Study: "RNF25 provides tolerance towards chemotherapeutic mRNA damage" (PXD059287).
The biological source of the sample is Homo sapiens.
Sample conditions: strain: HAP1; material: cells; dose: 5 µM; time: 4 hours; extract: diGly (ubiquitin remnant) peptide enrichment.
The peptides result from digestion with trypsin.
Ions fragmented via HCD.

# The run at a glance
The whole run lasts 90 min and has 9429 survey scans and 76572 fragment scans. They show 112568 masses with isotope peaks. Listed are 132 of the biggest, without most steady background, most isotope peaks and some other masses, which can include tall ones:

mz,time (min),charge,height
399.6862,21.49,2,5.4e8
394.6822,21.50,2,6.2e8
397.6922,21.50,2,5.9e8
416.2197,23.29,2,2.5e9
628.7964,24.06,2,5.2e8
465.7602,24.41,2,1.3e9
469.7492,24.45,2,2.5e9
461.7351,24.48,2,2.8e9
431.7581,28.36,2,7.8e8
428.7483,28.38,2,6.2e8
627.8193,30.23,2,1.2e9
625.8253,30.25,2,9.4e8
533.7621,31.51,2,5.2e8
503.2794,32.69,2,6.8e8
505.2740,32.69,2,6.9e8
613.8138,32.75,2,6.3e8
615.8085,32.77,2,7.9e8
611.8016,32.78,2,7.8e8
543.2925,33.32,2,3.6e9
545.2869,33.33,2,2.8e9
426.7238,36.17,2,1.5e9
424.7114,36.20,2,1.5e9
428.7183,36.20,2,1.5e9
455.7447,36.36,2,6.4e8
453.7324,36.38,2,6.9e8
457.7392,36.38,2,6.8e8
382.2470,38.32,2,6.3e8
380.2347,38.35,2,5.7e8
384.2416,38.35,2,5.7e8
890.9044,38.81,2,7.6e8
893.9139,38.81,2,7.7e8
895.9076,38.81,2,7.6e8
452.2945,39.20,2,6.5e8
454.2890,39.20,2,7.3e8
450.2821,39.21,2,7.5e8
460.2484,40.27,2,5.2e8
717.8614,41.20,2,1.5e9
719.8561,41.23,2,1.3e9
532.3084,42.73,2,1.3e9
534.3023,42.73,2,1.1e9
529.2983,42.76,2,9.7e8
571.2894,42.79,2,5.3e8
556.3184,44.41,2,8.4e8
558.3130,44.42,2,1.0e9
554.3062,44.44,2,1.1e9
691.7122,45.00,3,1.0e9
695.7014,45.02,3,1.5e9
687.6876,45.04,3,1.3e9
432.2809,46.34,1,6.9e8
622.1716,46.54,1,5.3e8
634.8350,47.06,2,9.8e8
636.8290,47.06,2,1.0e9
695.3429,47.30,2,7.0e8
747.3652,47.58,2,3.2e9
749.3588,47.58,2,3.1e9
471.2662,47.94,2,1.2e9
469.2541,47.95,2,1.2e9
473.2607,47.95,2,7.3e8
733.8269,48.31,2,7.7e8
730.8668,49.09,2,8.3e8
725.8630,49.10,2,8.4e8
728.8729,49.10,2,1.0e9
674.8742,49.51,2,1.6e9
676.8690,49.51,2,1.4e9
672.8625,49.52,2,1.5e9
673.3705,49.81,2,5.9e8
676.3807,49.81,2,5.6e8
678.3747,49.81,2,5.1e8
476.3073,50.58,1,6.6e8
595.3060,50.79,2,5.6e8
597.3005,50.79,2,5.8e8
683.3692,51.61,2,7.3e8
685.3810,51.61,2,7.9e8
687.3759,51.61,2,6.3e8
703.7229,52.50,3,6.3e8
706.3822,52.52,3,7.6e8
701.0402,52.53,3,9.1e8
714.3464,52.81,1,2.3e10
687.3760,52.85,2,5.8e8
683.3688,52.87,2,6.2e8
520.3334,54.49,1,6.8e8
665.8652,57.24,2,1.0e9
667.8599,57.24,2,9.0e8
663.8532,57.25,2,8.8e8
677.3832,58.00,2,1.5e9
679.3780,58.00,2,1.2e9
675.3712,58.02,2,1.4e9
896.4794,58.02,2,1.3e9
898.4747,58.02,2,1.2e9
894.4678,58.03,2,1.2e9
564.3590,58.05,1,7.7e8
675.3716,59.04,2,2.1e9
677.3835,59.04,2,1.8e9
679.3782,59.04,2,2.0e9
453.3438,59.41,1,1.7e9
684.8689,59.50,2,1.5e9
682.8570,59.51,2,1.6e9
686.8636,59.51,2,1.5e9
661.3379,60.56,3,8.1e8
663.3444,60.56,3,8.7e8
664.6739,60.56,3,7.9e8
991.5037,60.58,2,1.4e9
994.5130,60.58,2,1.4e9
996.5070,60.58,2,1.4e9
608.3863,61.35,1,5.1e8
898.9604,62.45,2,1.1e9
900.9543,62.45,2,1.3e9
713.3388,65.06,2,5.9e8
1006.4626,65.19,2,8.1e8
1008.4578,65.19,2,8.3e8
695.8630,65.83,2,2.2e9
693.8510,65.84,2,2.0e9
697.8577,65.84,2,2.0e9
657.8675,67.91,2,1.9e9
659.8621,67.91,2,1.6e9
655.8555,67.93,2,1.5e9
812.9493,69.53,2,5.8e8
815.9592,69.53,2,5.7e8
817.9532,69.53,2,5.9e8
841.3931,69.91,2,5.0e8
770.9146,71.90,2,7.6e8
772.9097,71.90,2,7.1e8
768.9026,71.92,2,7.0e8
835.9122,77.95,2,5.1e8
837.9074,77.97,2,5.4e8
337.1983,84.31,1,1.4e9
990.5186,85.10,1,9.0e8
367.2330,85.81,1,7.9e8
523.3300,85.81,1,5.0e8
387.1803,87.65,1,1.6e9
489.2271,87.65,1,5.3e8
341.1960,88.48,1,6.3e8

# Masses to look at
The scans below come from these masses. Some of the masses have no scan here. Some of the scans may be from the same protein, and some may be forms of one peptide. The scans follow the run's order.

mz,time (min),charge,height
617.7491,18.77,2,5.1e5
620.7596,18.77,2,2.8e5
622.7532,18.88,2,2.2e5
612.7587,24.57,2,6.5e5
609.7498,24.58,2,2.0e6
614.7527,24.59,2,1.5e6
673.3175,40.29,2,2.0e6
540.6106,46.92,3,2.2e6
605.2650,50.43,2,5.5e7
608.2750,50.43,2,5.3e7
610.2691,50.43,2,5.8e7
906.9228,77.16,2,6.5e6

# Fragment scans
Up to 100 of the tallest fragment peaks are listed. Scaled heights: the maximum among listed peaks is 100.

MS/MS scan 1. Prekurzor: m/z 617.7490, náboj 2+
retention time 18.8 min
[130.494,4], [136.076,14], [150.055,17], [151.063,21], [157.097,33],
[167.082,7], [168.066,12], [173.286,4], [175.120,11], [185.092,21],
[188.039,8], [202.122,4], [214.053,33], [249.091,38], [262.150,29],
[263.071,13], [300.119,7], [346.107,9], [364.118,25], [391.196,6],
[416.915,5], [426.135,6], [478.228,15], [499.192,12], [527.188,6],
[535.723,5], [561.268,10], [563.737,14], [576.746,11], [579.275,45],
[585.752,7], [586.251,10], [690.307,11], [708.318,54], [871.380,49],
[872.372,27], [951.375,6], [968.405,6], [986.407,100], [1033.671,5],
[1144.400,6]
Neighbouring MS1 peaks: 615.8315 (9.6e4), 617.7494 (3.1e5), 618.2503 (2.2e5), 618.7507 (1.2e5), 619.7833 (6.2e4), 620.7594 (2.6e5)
Annotation: 136.076 = imm(Y), 175.120 = y1, 185.092 = b2-CH4SO, 249.091 = b2, 262.150 = y2, 263.071 = int M[Oxidation]D, 300.119 = b3-CH4SO, 346.107 = b3-H2O, 364.118 = b3, 391.196 = y3, 426.135 = int M[Oxidation]DY, 478.228 = y4, 527.188 = b4, 561.268 = y5-H2O, 579.275 = y5, 585.752 = precursor-CH4SO^2+, 586.251 = precursor-CH4SO^2+ iso1, 690.307 = y6-H2O, 708.318 = y6, 871.380 = y7, 968.405 = y8-H2O, 986.407 = y8
Best match: TM[Oxidation]DYETSESR - 0.99

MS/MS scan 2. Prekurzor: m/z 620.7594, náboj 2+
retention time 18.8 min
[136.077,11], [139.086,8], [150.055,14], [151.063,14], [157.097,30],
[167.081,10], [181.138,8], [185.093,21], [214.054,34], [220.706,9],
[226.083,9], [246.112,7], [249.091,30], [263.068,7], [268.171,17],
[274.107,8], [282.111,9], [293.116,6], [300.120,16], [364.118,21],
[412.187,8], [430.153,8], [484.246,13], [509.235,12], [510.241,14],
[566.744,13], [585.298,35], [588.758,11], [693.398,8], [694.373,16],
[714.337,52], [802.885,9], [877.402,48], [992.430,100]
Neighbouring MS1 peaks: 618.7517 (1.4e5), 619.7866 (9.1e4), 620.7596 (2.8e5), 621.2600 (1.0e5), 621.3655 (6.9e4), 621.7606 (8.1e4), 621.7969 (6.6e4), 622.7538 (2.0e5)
Relative to scan 1, this peptide measures about 6.02 Da heavier. The peaks in common include that scan's b2 and b3. Moved by the same mass: that scan's y1 to 181.138, y2 to 268.171, y4 to 484.246, y5 to 585.298, y6 to 714.337.
Annotation: 136.077 = imm(Y), 181.138 = y1, 185.093 = b2-CH4SO, 249.091 = b2, 263.068 = int M[Oxidation]D, 268.171 = y2, 300.120 = b3-CH4SO, 364.118 = b3, 484.246 = y4, 585.298 = y5, 588.758 = precursor-CH4SO^2+, 714.337 = y6, 877.402 = y7, 992.430 = y8
Best match: TM[Oxidation]DYETSESR[Label:13C(6)] - 0.99

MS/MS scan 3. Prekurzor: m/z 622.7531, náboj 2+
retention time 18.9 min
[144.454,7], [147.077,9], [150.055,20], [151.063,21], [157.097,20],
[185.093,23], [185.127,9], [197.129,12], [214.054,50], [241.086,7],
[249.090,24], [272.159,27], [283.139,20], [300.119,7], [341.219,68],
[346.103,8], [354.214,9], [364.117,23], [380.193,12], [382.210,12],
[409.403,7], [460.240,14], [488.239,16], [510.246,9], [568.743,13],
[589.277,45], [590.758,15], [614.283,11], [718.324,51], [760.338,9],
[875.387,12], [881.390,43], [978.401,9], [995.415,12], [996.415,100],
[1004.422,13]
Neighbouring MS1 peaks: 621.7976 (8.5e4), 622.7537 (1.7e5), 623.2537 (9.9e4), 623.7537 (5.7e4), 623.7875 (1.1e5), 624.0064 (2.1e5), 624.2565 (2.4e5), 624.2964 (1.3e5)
Relative to scan 1, this peptide measures about 10.01 Da heavier. Shared peaks include that scan's b2 and b3. Shifted by that mass: scan 1's y1 to 185.127, y2 to 272.159, y4 to 488.239, y5 to 589.277, y6 to 718.324.
Annotation: 185.093 = b2-CH4SO, 185.127 = y1, 249.090 = b2, 272.159 = y2, 300.119 = b3-CH4SO, 346.103 = b3-H2O, 364.117 = b3, 488.239 = y4, 589.277 = y5, 718.324 = y6, 881.390 = y7, 978.401 = y8-H2O, 996.415 = y8
Best match: TM[Oxidation]DYETSESR[Label:13C(6)15N(4)] - 0.99

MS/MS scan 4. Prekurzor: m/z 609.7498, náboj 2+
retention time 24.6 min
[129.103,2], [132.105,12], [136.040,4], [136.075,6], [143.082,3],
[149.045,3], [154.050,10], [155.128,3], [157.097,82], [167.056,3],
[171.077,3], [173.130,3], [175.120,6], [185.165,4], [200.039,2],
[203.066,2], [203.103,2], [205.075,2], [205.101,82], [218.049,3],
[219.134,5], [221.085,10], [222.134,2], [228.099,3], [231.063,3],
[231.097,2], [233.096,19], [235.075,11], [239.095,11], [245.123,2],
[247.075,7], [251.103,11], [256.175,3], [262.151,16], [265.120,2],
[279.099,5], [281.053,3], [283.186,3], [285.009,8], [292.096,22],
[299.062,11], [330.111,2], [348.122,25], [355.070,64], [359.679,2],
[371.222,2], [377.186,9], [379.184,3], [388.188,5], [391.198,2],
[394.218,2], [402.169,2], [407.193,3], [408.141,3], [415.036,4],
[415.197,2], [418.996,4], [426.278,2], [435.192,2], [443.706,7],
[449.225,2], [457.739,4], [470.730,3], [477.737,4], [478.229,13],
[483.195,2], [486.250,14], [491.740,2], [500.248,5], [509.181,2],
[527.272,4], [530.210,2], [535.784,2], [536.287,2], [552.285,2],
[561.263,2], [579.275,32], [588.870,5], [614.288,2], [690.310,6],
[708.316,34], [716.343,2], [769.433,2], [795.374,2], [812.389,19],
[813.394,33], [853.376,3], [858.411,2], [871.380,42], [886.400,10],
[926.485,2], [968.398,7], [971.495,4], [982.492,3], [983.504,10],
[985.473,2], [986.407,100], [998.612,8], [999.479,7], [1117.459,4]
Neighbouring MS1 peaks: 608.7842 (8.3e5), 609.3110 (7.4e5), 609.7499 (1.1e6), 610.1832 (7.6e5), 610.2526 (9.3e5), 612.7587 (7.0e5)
Compared with scan 1, the neutral mass is about 16.00 Da lighter. The peaks in common include that scan's y1, y2, y3, y4, y5, y6, y7 and y8. Moved by the same mass: that scan's b2 to 233.096, b3 to 348.122.
Annotation: 136.075 = imm(Y), 175.120 = y1, 203.103 = int ET-CO, 205.101 = a2, 231.097 = int ET, 233.096 = b2, 245.123 = y2-NH3, 247.075 = int MD, 251.103 = int DY-CO, 262.151 = y2, 279.099 = int DY, 330.111 = b3-H2O, 348.122 = b3, 391.198 = y3, 408.141 = int DYE, 478.229 = y4, 561.263 = y5-H2O, 579.275 = y5, 690.310 = y6-H2O, 708.316 = y6, 853.376 = y7-H2O, 871.380 = y7, 968.398 = y8-H2O, 986.407 = y8, 1117.459 = y9
Best match: TMDYETSESR - 0.99

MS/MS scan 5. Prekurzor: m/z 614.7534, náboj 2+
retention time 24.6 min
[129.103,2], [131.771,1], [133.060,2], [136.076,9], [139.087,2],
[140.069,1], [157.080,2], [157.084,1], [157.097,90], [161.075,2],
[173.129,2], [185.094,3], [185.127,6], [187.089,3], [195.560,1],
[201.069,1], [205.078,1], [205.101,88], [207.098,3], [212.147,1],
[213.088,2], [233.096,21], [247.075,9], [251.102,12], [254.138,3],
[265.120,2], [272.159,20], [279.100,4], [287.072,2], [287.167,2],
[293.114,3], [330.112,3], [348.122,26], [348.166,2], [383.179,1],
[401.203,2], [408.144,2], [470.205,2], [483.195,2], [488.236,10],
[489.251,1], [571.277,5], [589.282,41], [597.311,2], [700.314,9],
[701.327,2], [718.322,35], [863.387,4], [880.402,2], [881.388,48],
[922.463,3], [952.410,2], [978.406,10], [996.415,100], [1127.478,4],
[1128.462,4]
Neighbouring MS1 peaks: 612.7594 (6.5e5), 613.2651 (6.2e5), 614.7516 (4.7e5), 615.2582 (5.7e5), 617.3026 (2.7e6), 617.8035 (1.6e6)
Relative to scan 4, this peptide measures about 10.01 Da heavier. The peaks in common include that scan's b2 and b3. Moved by the same mass: scan 4's y1 to 185.127, y2 to 272.159, y3 to 401.203, y4 to 488.236, y5 to 589.282.
Annotation: 136.076 = imm(Y), 185.127 = y1, 205.101 = a2, 233.096 = b2, 247.075 = int MD, 251.102 = int DY-CO, 265.120 = int YE-CO, 272.159 = y2, 279.100 = int DY, 293.114 = int YE, 330.112 = b3-H2O, 348.122 = b3, 401.203 = y3, 488.236 = y4, 589.282 = y5, 700.314 = y6-H2O, 718.322 = y6, 881.388 = y7, 978.406 = y8-H2O, 996.415 = y8
Best match: TMDYETSESR[Label:13C(6)15N(4)] - 0.99

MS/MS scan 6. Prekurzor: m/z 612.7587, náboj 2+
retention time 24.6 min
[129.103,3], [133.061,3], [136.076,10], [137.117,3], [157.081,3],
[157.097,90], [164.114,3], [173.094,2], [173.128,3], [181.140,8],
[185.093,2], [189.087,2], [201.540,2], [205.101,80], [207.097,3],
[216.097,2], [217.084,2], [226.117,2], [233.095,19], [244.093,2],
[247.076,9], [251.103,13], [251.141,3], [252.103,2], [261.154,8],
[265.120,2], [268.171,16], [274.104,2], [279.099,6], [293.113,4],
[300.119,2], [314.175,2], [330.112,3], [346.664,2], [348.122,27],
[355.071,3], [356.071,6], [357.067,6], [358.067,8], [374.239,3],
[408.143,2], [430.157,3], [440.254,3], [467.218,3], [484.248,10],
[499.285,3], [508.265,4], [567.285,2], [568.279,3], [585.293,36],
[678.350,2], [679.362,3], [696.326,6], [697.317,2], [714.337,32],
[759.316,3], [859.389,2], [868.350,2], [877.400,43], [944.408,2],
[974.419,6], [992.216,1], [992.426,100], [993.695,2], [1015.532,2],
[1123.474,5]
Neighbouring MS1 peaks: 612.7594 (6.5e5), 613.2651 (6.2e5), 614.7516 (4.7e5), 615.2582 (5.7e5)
Compared with scan 4, the neutral mass is about 6.02 Da heavier. The peaks in common include scan 4's b2 and b3. Shifted by that mass: that scan's y1 to 181.140, y2 to 268.171, y4 to 484.248, y5 to 585.293, y6 to 714.337.
Annotation: 136.076 = imm(Y), 164.114 = y1-NH3, 181.140 = y1, 189.087 = int TS, 205.101 = a2, 217.084 = int SE, 233.095 = b2, 247.076 = int MD, 251.103 = int DY-CO, 265.120 = int YE-CO, 268.171 = y2, 279.099 = int DY, 293.113 = int YE, 330.112 = b3-H2O, 348.122 = b3, 408.143 = int DYE, 467.218 = y4-NH3, 484.248 = y4, 567.285 = y5-H2O, 585.293 = y5, 696.326 = y6-H2O, 714.337 = y6, 859.389 = y7-H2O, 877.400 = y7, 974.419 = y8-H2O, 992.426 = y8, 1123.474 = y9
Best match: TMDYETSESR[Label:13C(6)] - 0.99

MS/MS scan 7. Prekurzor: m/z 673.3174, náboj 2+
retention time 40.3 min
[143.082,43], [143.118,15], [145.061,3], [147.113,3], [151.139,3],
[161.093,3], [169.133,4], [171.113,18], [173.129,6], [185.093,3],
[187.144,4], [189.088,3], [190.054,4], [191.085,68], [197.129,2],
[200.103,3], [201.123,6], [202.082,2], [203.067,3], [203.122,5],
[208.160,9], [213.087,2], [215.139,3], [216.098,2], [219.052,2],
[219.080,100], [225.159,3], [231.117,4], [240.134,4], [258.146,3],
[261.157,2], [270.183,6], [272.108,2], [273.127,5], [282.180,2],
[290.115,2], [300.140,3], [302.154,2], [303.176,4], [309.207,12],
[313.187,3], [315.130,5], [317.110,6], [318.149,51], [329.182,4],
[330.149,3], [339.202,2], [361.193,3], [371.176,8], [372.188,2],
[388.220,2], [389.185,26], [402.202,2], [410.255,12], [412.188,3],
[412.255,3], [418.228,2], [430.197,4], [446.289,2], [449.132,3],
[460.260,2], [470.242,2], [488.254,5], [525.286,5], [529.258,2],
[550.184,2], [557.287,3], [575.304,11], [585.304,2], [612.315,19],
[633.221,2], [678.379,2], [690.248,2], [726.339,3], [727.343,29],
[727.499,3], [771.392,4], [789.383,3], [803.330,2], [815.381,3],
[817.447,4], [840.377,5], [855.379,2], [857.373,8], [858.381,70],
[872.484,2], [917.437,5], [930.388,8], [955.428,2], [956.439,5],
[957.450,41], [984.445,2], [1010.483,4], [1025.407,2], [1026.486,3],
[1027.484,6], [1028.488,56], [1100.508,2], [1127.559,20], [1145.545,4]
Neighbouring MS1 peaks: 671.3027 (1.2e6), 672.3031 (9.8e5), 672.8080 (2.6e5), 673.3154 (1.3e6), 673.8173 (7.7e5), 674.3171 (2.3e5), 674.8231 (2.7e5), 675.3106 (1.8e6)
Annotation: 143.118 = int VA-CO, 151.139 = y1, 171.113 = int VA, 191.085 = a2, 203.067 = int DS, 203.122 = int MV-CO, 208.160 = y2, 219.080 = b2, 231.117 = int MV, 270.183 = int VAV, 300.140 = b3-H2O, 302.154 = int MVA, 309.207 = y3, 318.149 = b3, 361.193 = a4, 371.176 = b4-H2O, 389.185 = b4, 410.255 = y4, 449.132 = int MDSD, 460.260 = a5, 470.242 = b5-H2O, 488.254 = b5, 525.286 = y5, 612.315 = y6, 727.343 = y7, 840.377 = y8-H2O, 858.381 = y8, 957.450 = y9, 1010.483 = y10-H2O, 1028.488 = y10, 1127.559 = y11
Best match: SMVAVMDSDTTGK[Label:2H(4)] - 0.99

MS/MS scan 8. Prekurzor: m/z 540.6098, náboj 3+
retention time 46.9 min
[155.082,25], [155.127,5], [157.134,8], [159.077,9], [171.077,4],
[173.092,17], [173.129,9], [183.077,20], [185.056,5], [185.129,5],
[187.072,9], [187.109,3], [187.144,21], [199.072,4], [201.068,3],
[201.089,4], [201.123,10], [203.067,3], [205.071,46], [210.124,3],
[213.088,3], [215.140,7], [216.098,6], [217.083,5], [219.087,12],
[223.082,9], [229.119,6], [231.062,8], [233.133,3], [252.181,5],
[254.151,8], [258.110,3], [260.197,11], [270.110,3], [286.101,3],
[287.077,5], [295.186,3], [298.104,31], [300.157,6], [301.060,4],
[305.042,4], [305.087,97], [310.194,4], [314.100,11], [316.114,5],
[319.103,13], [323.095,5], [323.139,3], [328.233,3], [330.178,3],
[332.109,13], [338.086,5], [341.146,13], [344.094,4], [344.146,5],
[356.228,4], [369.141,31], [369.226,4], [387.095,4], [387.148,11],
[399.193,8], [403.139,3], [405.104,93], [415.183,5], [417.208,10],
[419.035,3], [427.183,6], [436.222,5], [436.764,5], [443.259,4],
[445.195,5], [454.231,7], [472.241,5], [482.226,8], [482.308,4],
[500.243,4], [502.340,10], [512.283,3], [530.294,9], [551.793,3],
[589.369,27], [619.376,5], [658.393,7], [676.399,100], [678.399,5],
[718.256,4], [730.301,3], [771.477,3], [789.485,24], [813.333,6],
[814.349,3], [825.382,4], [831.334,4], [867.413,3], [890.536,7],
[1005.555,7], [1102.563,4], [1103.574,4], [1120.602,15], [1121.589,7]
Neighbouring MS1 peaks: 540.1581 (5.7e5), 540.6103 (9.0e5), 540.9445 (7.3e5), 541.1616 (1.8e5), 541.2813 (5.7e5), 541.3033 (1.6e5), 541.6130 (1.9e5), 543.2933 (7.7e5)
Annotation: 173.092 = a2, 183.077 = b2-H2O, 201.089 = b2, 258.110 = int ADA, 260.197 = y2, 295.186 = y4^2+, 298.104 = b3-H2O, 300.157 = int DAI, 314.100 = int DDT-H2O, 316.114 = b3, 332.109 = int DDT, 344.146 = int IDD, 369.141 = b4-H2O, 387.148 = b4, 415.183 = int DAID, 417.208 = int SSK[GG], 436.764 = y7-H2O^2+, 443.259 = int SK[GG]L, 445.195 = int IDDT, 472.241 = a5, 482.226 = b5-H2O, 500.243 = b5, 502.340 = y3, 530.294 = int LSSK[GG], 551.793 = y9-H2O^2+, 589.369 = y4, 658.393 = y5-H2O, 676.399 = y5, 730.301 = b7, 771.477 = y6-H2O, 789.485 = y6, 813.333 = b8-H2O, 831.334 = b8, 890.536 = y7, 1005.555 = y8, 1102.563 = y9-H2O, 1103.574 = y9-NH3, 1120.602 = y9
Best match: EADAIDDTLSSK[GG]LK - 0.99

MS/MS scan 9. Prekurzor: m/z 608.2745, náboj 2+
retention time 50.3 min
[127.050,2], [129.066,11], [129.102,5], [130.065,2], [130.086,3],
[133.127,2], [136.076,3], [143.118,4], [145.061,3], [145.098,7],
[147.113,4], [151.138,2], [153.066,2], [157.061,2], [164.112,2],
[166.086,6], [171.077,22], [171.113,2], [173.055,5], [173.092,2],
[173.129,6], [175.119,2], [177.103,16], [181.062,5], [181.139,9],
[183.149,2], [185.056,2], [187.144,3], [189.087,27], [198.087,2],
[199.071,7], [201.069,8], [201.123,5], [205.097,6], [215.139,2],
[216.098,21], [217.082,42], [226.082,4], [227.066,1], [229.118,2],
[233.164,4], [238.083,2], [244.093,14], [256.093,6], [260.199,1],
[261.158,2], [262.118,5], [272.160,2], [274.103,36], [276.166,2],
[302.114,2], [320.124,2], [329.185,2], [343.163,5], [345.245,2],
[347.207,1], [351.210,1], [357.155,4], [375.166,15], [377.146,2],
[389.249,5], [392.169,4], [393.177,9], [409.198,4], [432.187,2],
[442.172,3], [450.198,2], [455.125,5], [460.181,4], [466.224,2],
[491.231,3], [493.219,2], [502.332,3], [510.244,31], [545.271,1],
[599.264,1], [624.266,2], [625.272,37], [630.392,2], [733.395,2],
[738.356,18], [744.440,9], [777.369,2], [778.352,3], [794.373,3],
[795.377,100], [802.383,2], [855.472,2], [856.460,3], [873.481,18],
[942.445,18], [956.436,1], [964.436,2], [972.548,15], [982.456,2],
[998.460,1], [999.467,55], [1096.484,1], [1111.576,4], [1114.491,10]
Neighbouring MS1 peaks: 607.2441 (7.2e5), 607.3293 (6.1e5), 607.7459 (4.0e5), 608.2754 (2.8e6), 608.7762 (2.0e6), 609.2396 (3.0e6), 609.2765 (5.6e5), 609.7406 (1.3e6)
Annotation: 143.118 = int GI-CO, 145.061 = int DG-CO, 164.112 = y1-NH3, 171.113 = int GI, 173.055 = int DG, 177.103 = int GF-CO, 181.139 = y1, 189.087 = a2, 199.071 = b2-H2O, 201.123 = int ID-CO, 205.097 = int GF, 217.082 = b2, 229.118 = int ID, 256.093 = b3-H2O, 262.118 = int GFG, 274.103 = b3, 320.124 = int DGF, 377.146 = int DGFG, 392.169 = y2-NH3, 409.198 = y2, 460.181 = b5-H2O, 491.231 = y8-H2O^2+, 493.219 = y3-NH3, 510.244 = y3, 599.264 = precursor-H2O^2+, 625.272 = y4, 738.356 = y5, 777.369 = y6-H2O, 778.352 = y6-NH3, 795.377 = y6, 942.445 = y7, 999.467 = y8, 1096.484 = y9-H2O, 1114.491 = y9
Best match: TDGFGIDTC[+125.0477]R[+6.0201] - 0.90

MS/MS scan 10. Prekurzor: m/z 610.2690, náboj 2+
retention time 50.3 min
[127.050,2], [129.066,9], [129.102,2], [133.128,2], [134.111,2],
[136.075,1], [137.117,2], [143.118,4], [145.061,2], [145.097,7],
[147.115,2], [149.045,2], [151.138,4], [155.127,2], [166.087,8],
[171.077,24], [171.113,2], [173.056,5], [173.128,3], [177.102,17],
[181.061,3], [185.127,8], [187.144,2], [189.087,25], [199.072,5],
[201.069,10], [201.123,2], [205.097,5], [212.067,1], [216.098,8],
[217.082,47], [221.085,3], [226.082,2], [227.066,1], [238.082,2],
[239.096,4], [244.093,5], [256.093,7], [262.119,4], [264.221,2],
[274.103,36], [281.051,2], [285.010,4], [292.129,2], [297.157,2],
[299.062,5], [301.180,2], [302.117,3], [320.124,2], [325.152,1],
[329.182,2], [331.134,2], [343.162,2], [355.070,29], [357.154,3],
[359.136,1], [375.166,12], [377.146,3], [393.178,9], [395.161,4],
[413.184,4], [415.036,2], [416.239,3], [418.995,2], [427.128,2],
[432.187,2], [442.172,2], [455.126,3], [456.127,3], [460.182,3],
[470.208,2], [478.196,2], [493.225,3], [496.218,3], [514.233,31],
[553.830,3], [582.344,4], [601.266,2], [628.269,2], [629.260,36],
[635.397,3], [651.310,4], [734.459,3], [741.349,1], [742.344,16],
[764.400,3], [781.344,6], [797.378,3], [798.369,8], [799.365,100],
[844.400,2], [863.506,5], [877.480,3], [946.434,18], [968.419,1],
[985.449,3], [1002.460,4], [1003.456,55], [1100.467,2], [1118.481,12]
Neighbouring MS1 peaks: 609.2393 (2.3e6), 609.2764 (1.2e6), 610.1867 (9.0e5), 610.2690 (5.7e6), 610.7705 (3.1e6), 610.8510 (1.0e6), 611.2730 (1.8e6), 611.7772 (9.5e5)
Compared with scan 9, the neutral mass is about 3.99 Da heavier. Recurring here: that scan's b2 and b3. Moved by the same mass: that scan's y1 to 185.127, y2 to 413.184, y3 to 514.233, y4 to 629.260, y5 to 742.344.
Annotation: 143.118 = int GI-CO, 145.061 = int DG-CO, 171.113 = int GI, 173.056 = int DG, 177.102 = int GF-CO, 185.127 = y1, 189.087 = a2, 199.072 = b2-H2O, 205.097 = int GF, 217.082 = b2, 256.093 = b3-H2O, 262.119 = int GFG, 274.103 = b3, 320.124 = int DGF, 377.146 = int DGFG, 413.184 = y2, 460.182 = b5-H2O, 478.196 = b5, 493.225 = y8-H2O^2+, 496.218 = y3-H2O, 514.233 = y3, 601.266 = precursor-H2O^2+, 629.260 = y4, 742.344 = y5, 799.365 = y6, 946.434 = y7, 985.449 = y8-H2O, 1003.456 = y8, 1100.467 = y9-H2O, 1118.481 = y9
Best match: TDGFGIDTC[+125.0477]R[+10.0083] - 0.90

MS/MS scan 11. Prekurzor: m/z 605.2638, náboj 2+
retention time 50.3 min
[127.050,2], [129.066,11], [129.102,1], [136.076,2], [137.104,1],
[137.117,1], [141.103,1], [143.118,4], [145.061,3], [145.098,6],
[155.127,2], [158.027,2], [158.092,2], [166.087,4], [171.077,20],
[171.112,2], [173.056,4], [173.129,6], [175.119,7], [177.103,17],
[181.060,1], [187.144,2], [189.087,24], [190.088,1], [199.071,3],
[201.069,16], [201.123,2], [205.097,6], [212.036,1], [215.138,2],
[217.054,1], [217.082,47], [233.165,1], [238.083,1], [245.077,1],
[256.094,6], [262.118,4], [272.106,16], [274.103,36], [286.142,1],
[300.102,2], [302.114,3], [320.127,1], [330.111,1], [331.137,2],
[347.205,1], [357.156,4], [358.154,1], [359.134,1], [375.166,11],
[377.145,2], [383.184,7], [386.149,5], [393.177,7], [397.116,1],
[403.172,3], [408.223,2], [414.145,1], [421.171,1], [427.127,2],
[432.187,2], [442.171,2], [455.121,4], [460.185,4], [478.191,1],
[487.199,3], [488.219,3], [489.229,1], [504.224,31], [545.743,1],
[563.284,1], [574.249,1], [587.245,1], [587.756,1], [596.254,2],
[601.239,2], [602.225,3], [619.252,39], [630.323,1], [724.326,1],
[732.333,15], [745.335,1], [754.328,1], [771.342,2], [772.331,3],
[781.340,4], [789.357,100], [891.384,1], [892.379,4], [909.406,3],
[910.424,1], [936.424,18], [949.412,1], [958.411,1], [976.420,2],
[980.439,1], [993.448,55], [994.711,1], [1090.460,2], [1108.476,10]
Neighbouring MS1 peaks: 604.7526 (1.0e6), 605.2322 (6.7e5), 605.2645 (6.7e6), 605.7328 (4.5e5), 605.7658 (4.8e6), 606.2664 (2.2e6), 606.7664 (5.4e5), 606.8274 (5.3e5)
Against scan 9, this peptide measures about 6.02 Da lighter. The peaks in common include scan 9's b2 and b3. Shifted by that mass: that scan's y1 to 175.119, y2 to 403.172, y3 to 504.224, y4 to 619.252, y5 to 732.333.
Annotation: 143.118 = int GI-CO, 145.061 = int DG-CO, 158.092 = y1-NH3, 171.112 = int GI, 173.056 = int DG, 175.119 = y1, 177.103 = int GF-CO, 189.087 = a2, 190.088 = a2 iso1, 199.071 = b2-H2O, 205.097 = int GF, 217.082 = b2, 256.094 = b3-H2O, 262.118 = int GFG, 274.103 = b3, 286.142 = int GID, 302.114 = int TC[+125.0477]-CO, 320.127 = int DGF, 330.111 = int TC[+125.0477], 358.154 = y5-NH3^2+, 377.145 = int DGFG, 386.149 = y2-NH3, 393.177 = a4, 403.172 = y2, 421.171 = b4, 460.185 = b5-H2O, 478.191 = b5, 487.199 = y3-NH3, 488.219 = y8-H2O^2+, 504.224 = y3, 596.254 = precursor-H2O^2+, 601.239 = y4-H2O, 602.225 = y4-NH3, 619.252 = y4, 732.333 = y5, 771.342 = y6-H2O, 772.331 = y6-NH3, 789.357 = y6, 936.424 = y7, 976.420 = y8-NH3, 993.448 = y8, 1090.460 = y9-H2O, 1108.476 = y9
Best match: TDGFGIDTC[+125.0477]R - 0.90

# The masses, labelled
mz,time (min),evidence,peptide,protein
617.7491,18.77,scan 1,TM[Oxidation]DYETSESR,DAAM1
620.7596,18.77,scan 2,TM[Oxidation]DYETSESR[Label:13C(6)],DAAM1
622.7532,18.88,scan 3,TM[Oxidation]DYETSESR[Label:13C(6)15N(4)],DAAM1
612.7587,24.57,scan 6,TMDYETSESR[Label:13C(6)],DAAM1
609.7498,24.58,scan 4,TMDYETSESR,DAAM1
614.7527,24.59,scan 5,TMDYETSESR[Label:13C(6)15N(4)],DAAM1
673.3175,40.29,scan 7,SMVAVMDSDTTGK[Label:2H(4)],CAPNS1
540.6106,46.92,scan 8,EADAIDDTLSSK[GG]LK,DAAM1
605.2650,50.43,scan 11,TDGFGIDTC[+125.0477]R,CAPNS1
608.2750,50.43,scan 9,TDGFGIDTC[+125.0477]R[+6.0201],CAPNS1
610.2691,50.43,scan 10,TDGFGIDTC[+125.0477]R[+10.0083],CAPNS1
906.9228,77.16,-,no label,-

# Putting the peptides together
- Scans 1, 2, 3, 4, 5, 6 and 8: 2 peptides of Disheveled-associated activator of morphogenesis 1 (DAAM1, Q9Y4D1). These scans cover residues 167-176 and 668-681 of its 1078 residues.
- Scans 7, 9, 10 and 11: 2 peptides of Calpain small subunit 1 (CAPNS1, P04632). These scans cover residues 136-158 of its 268 residues.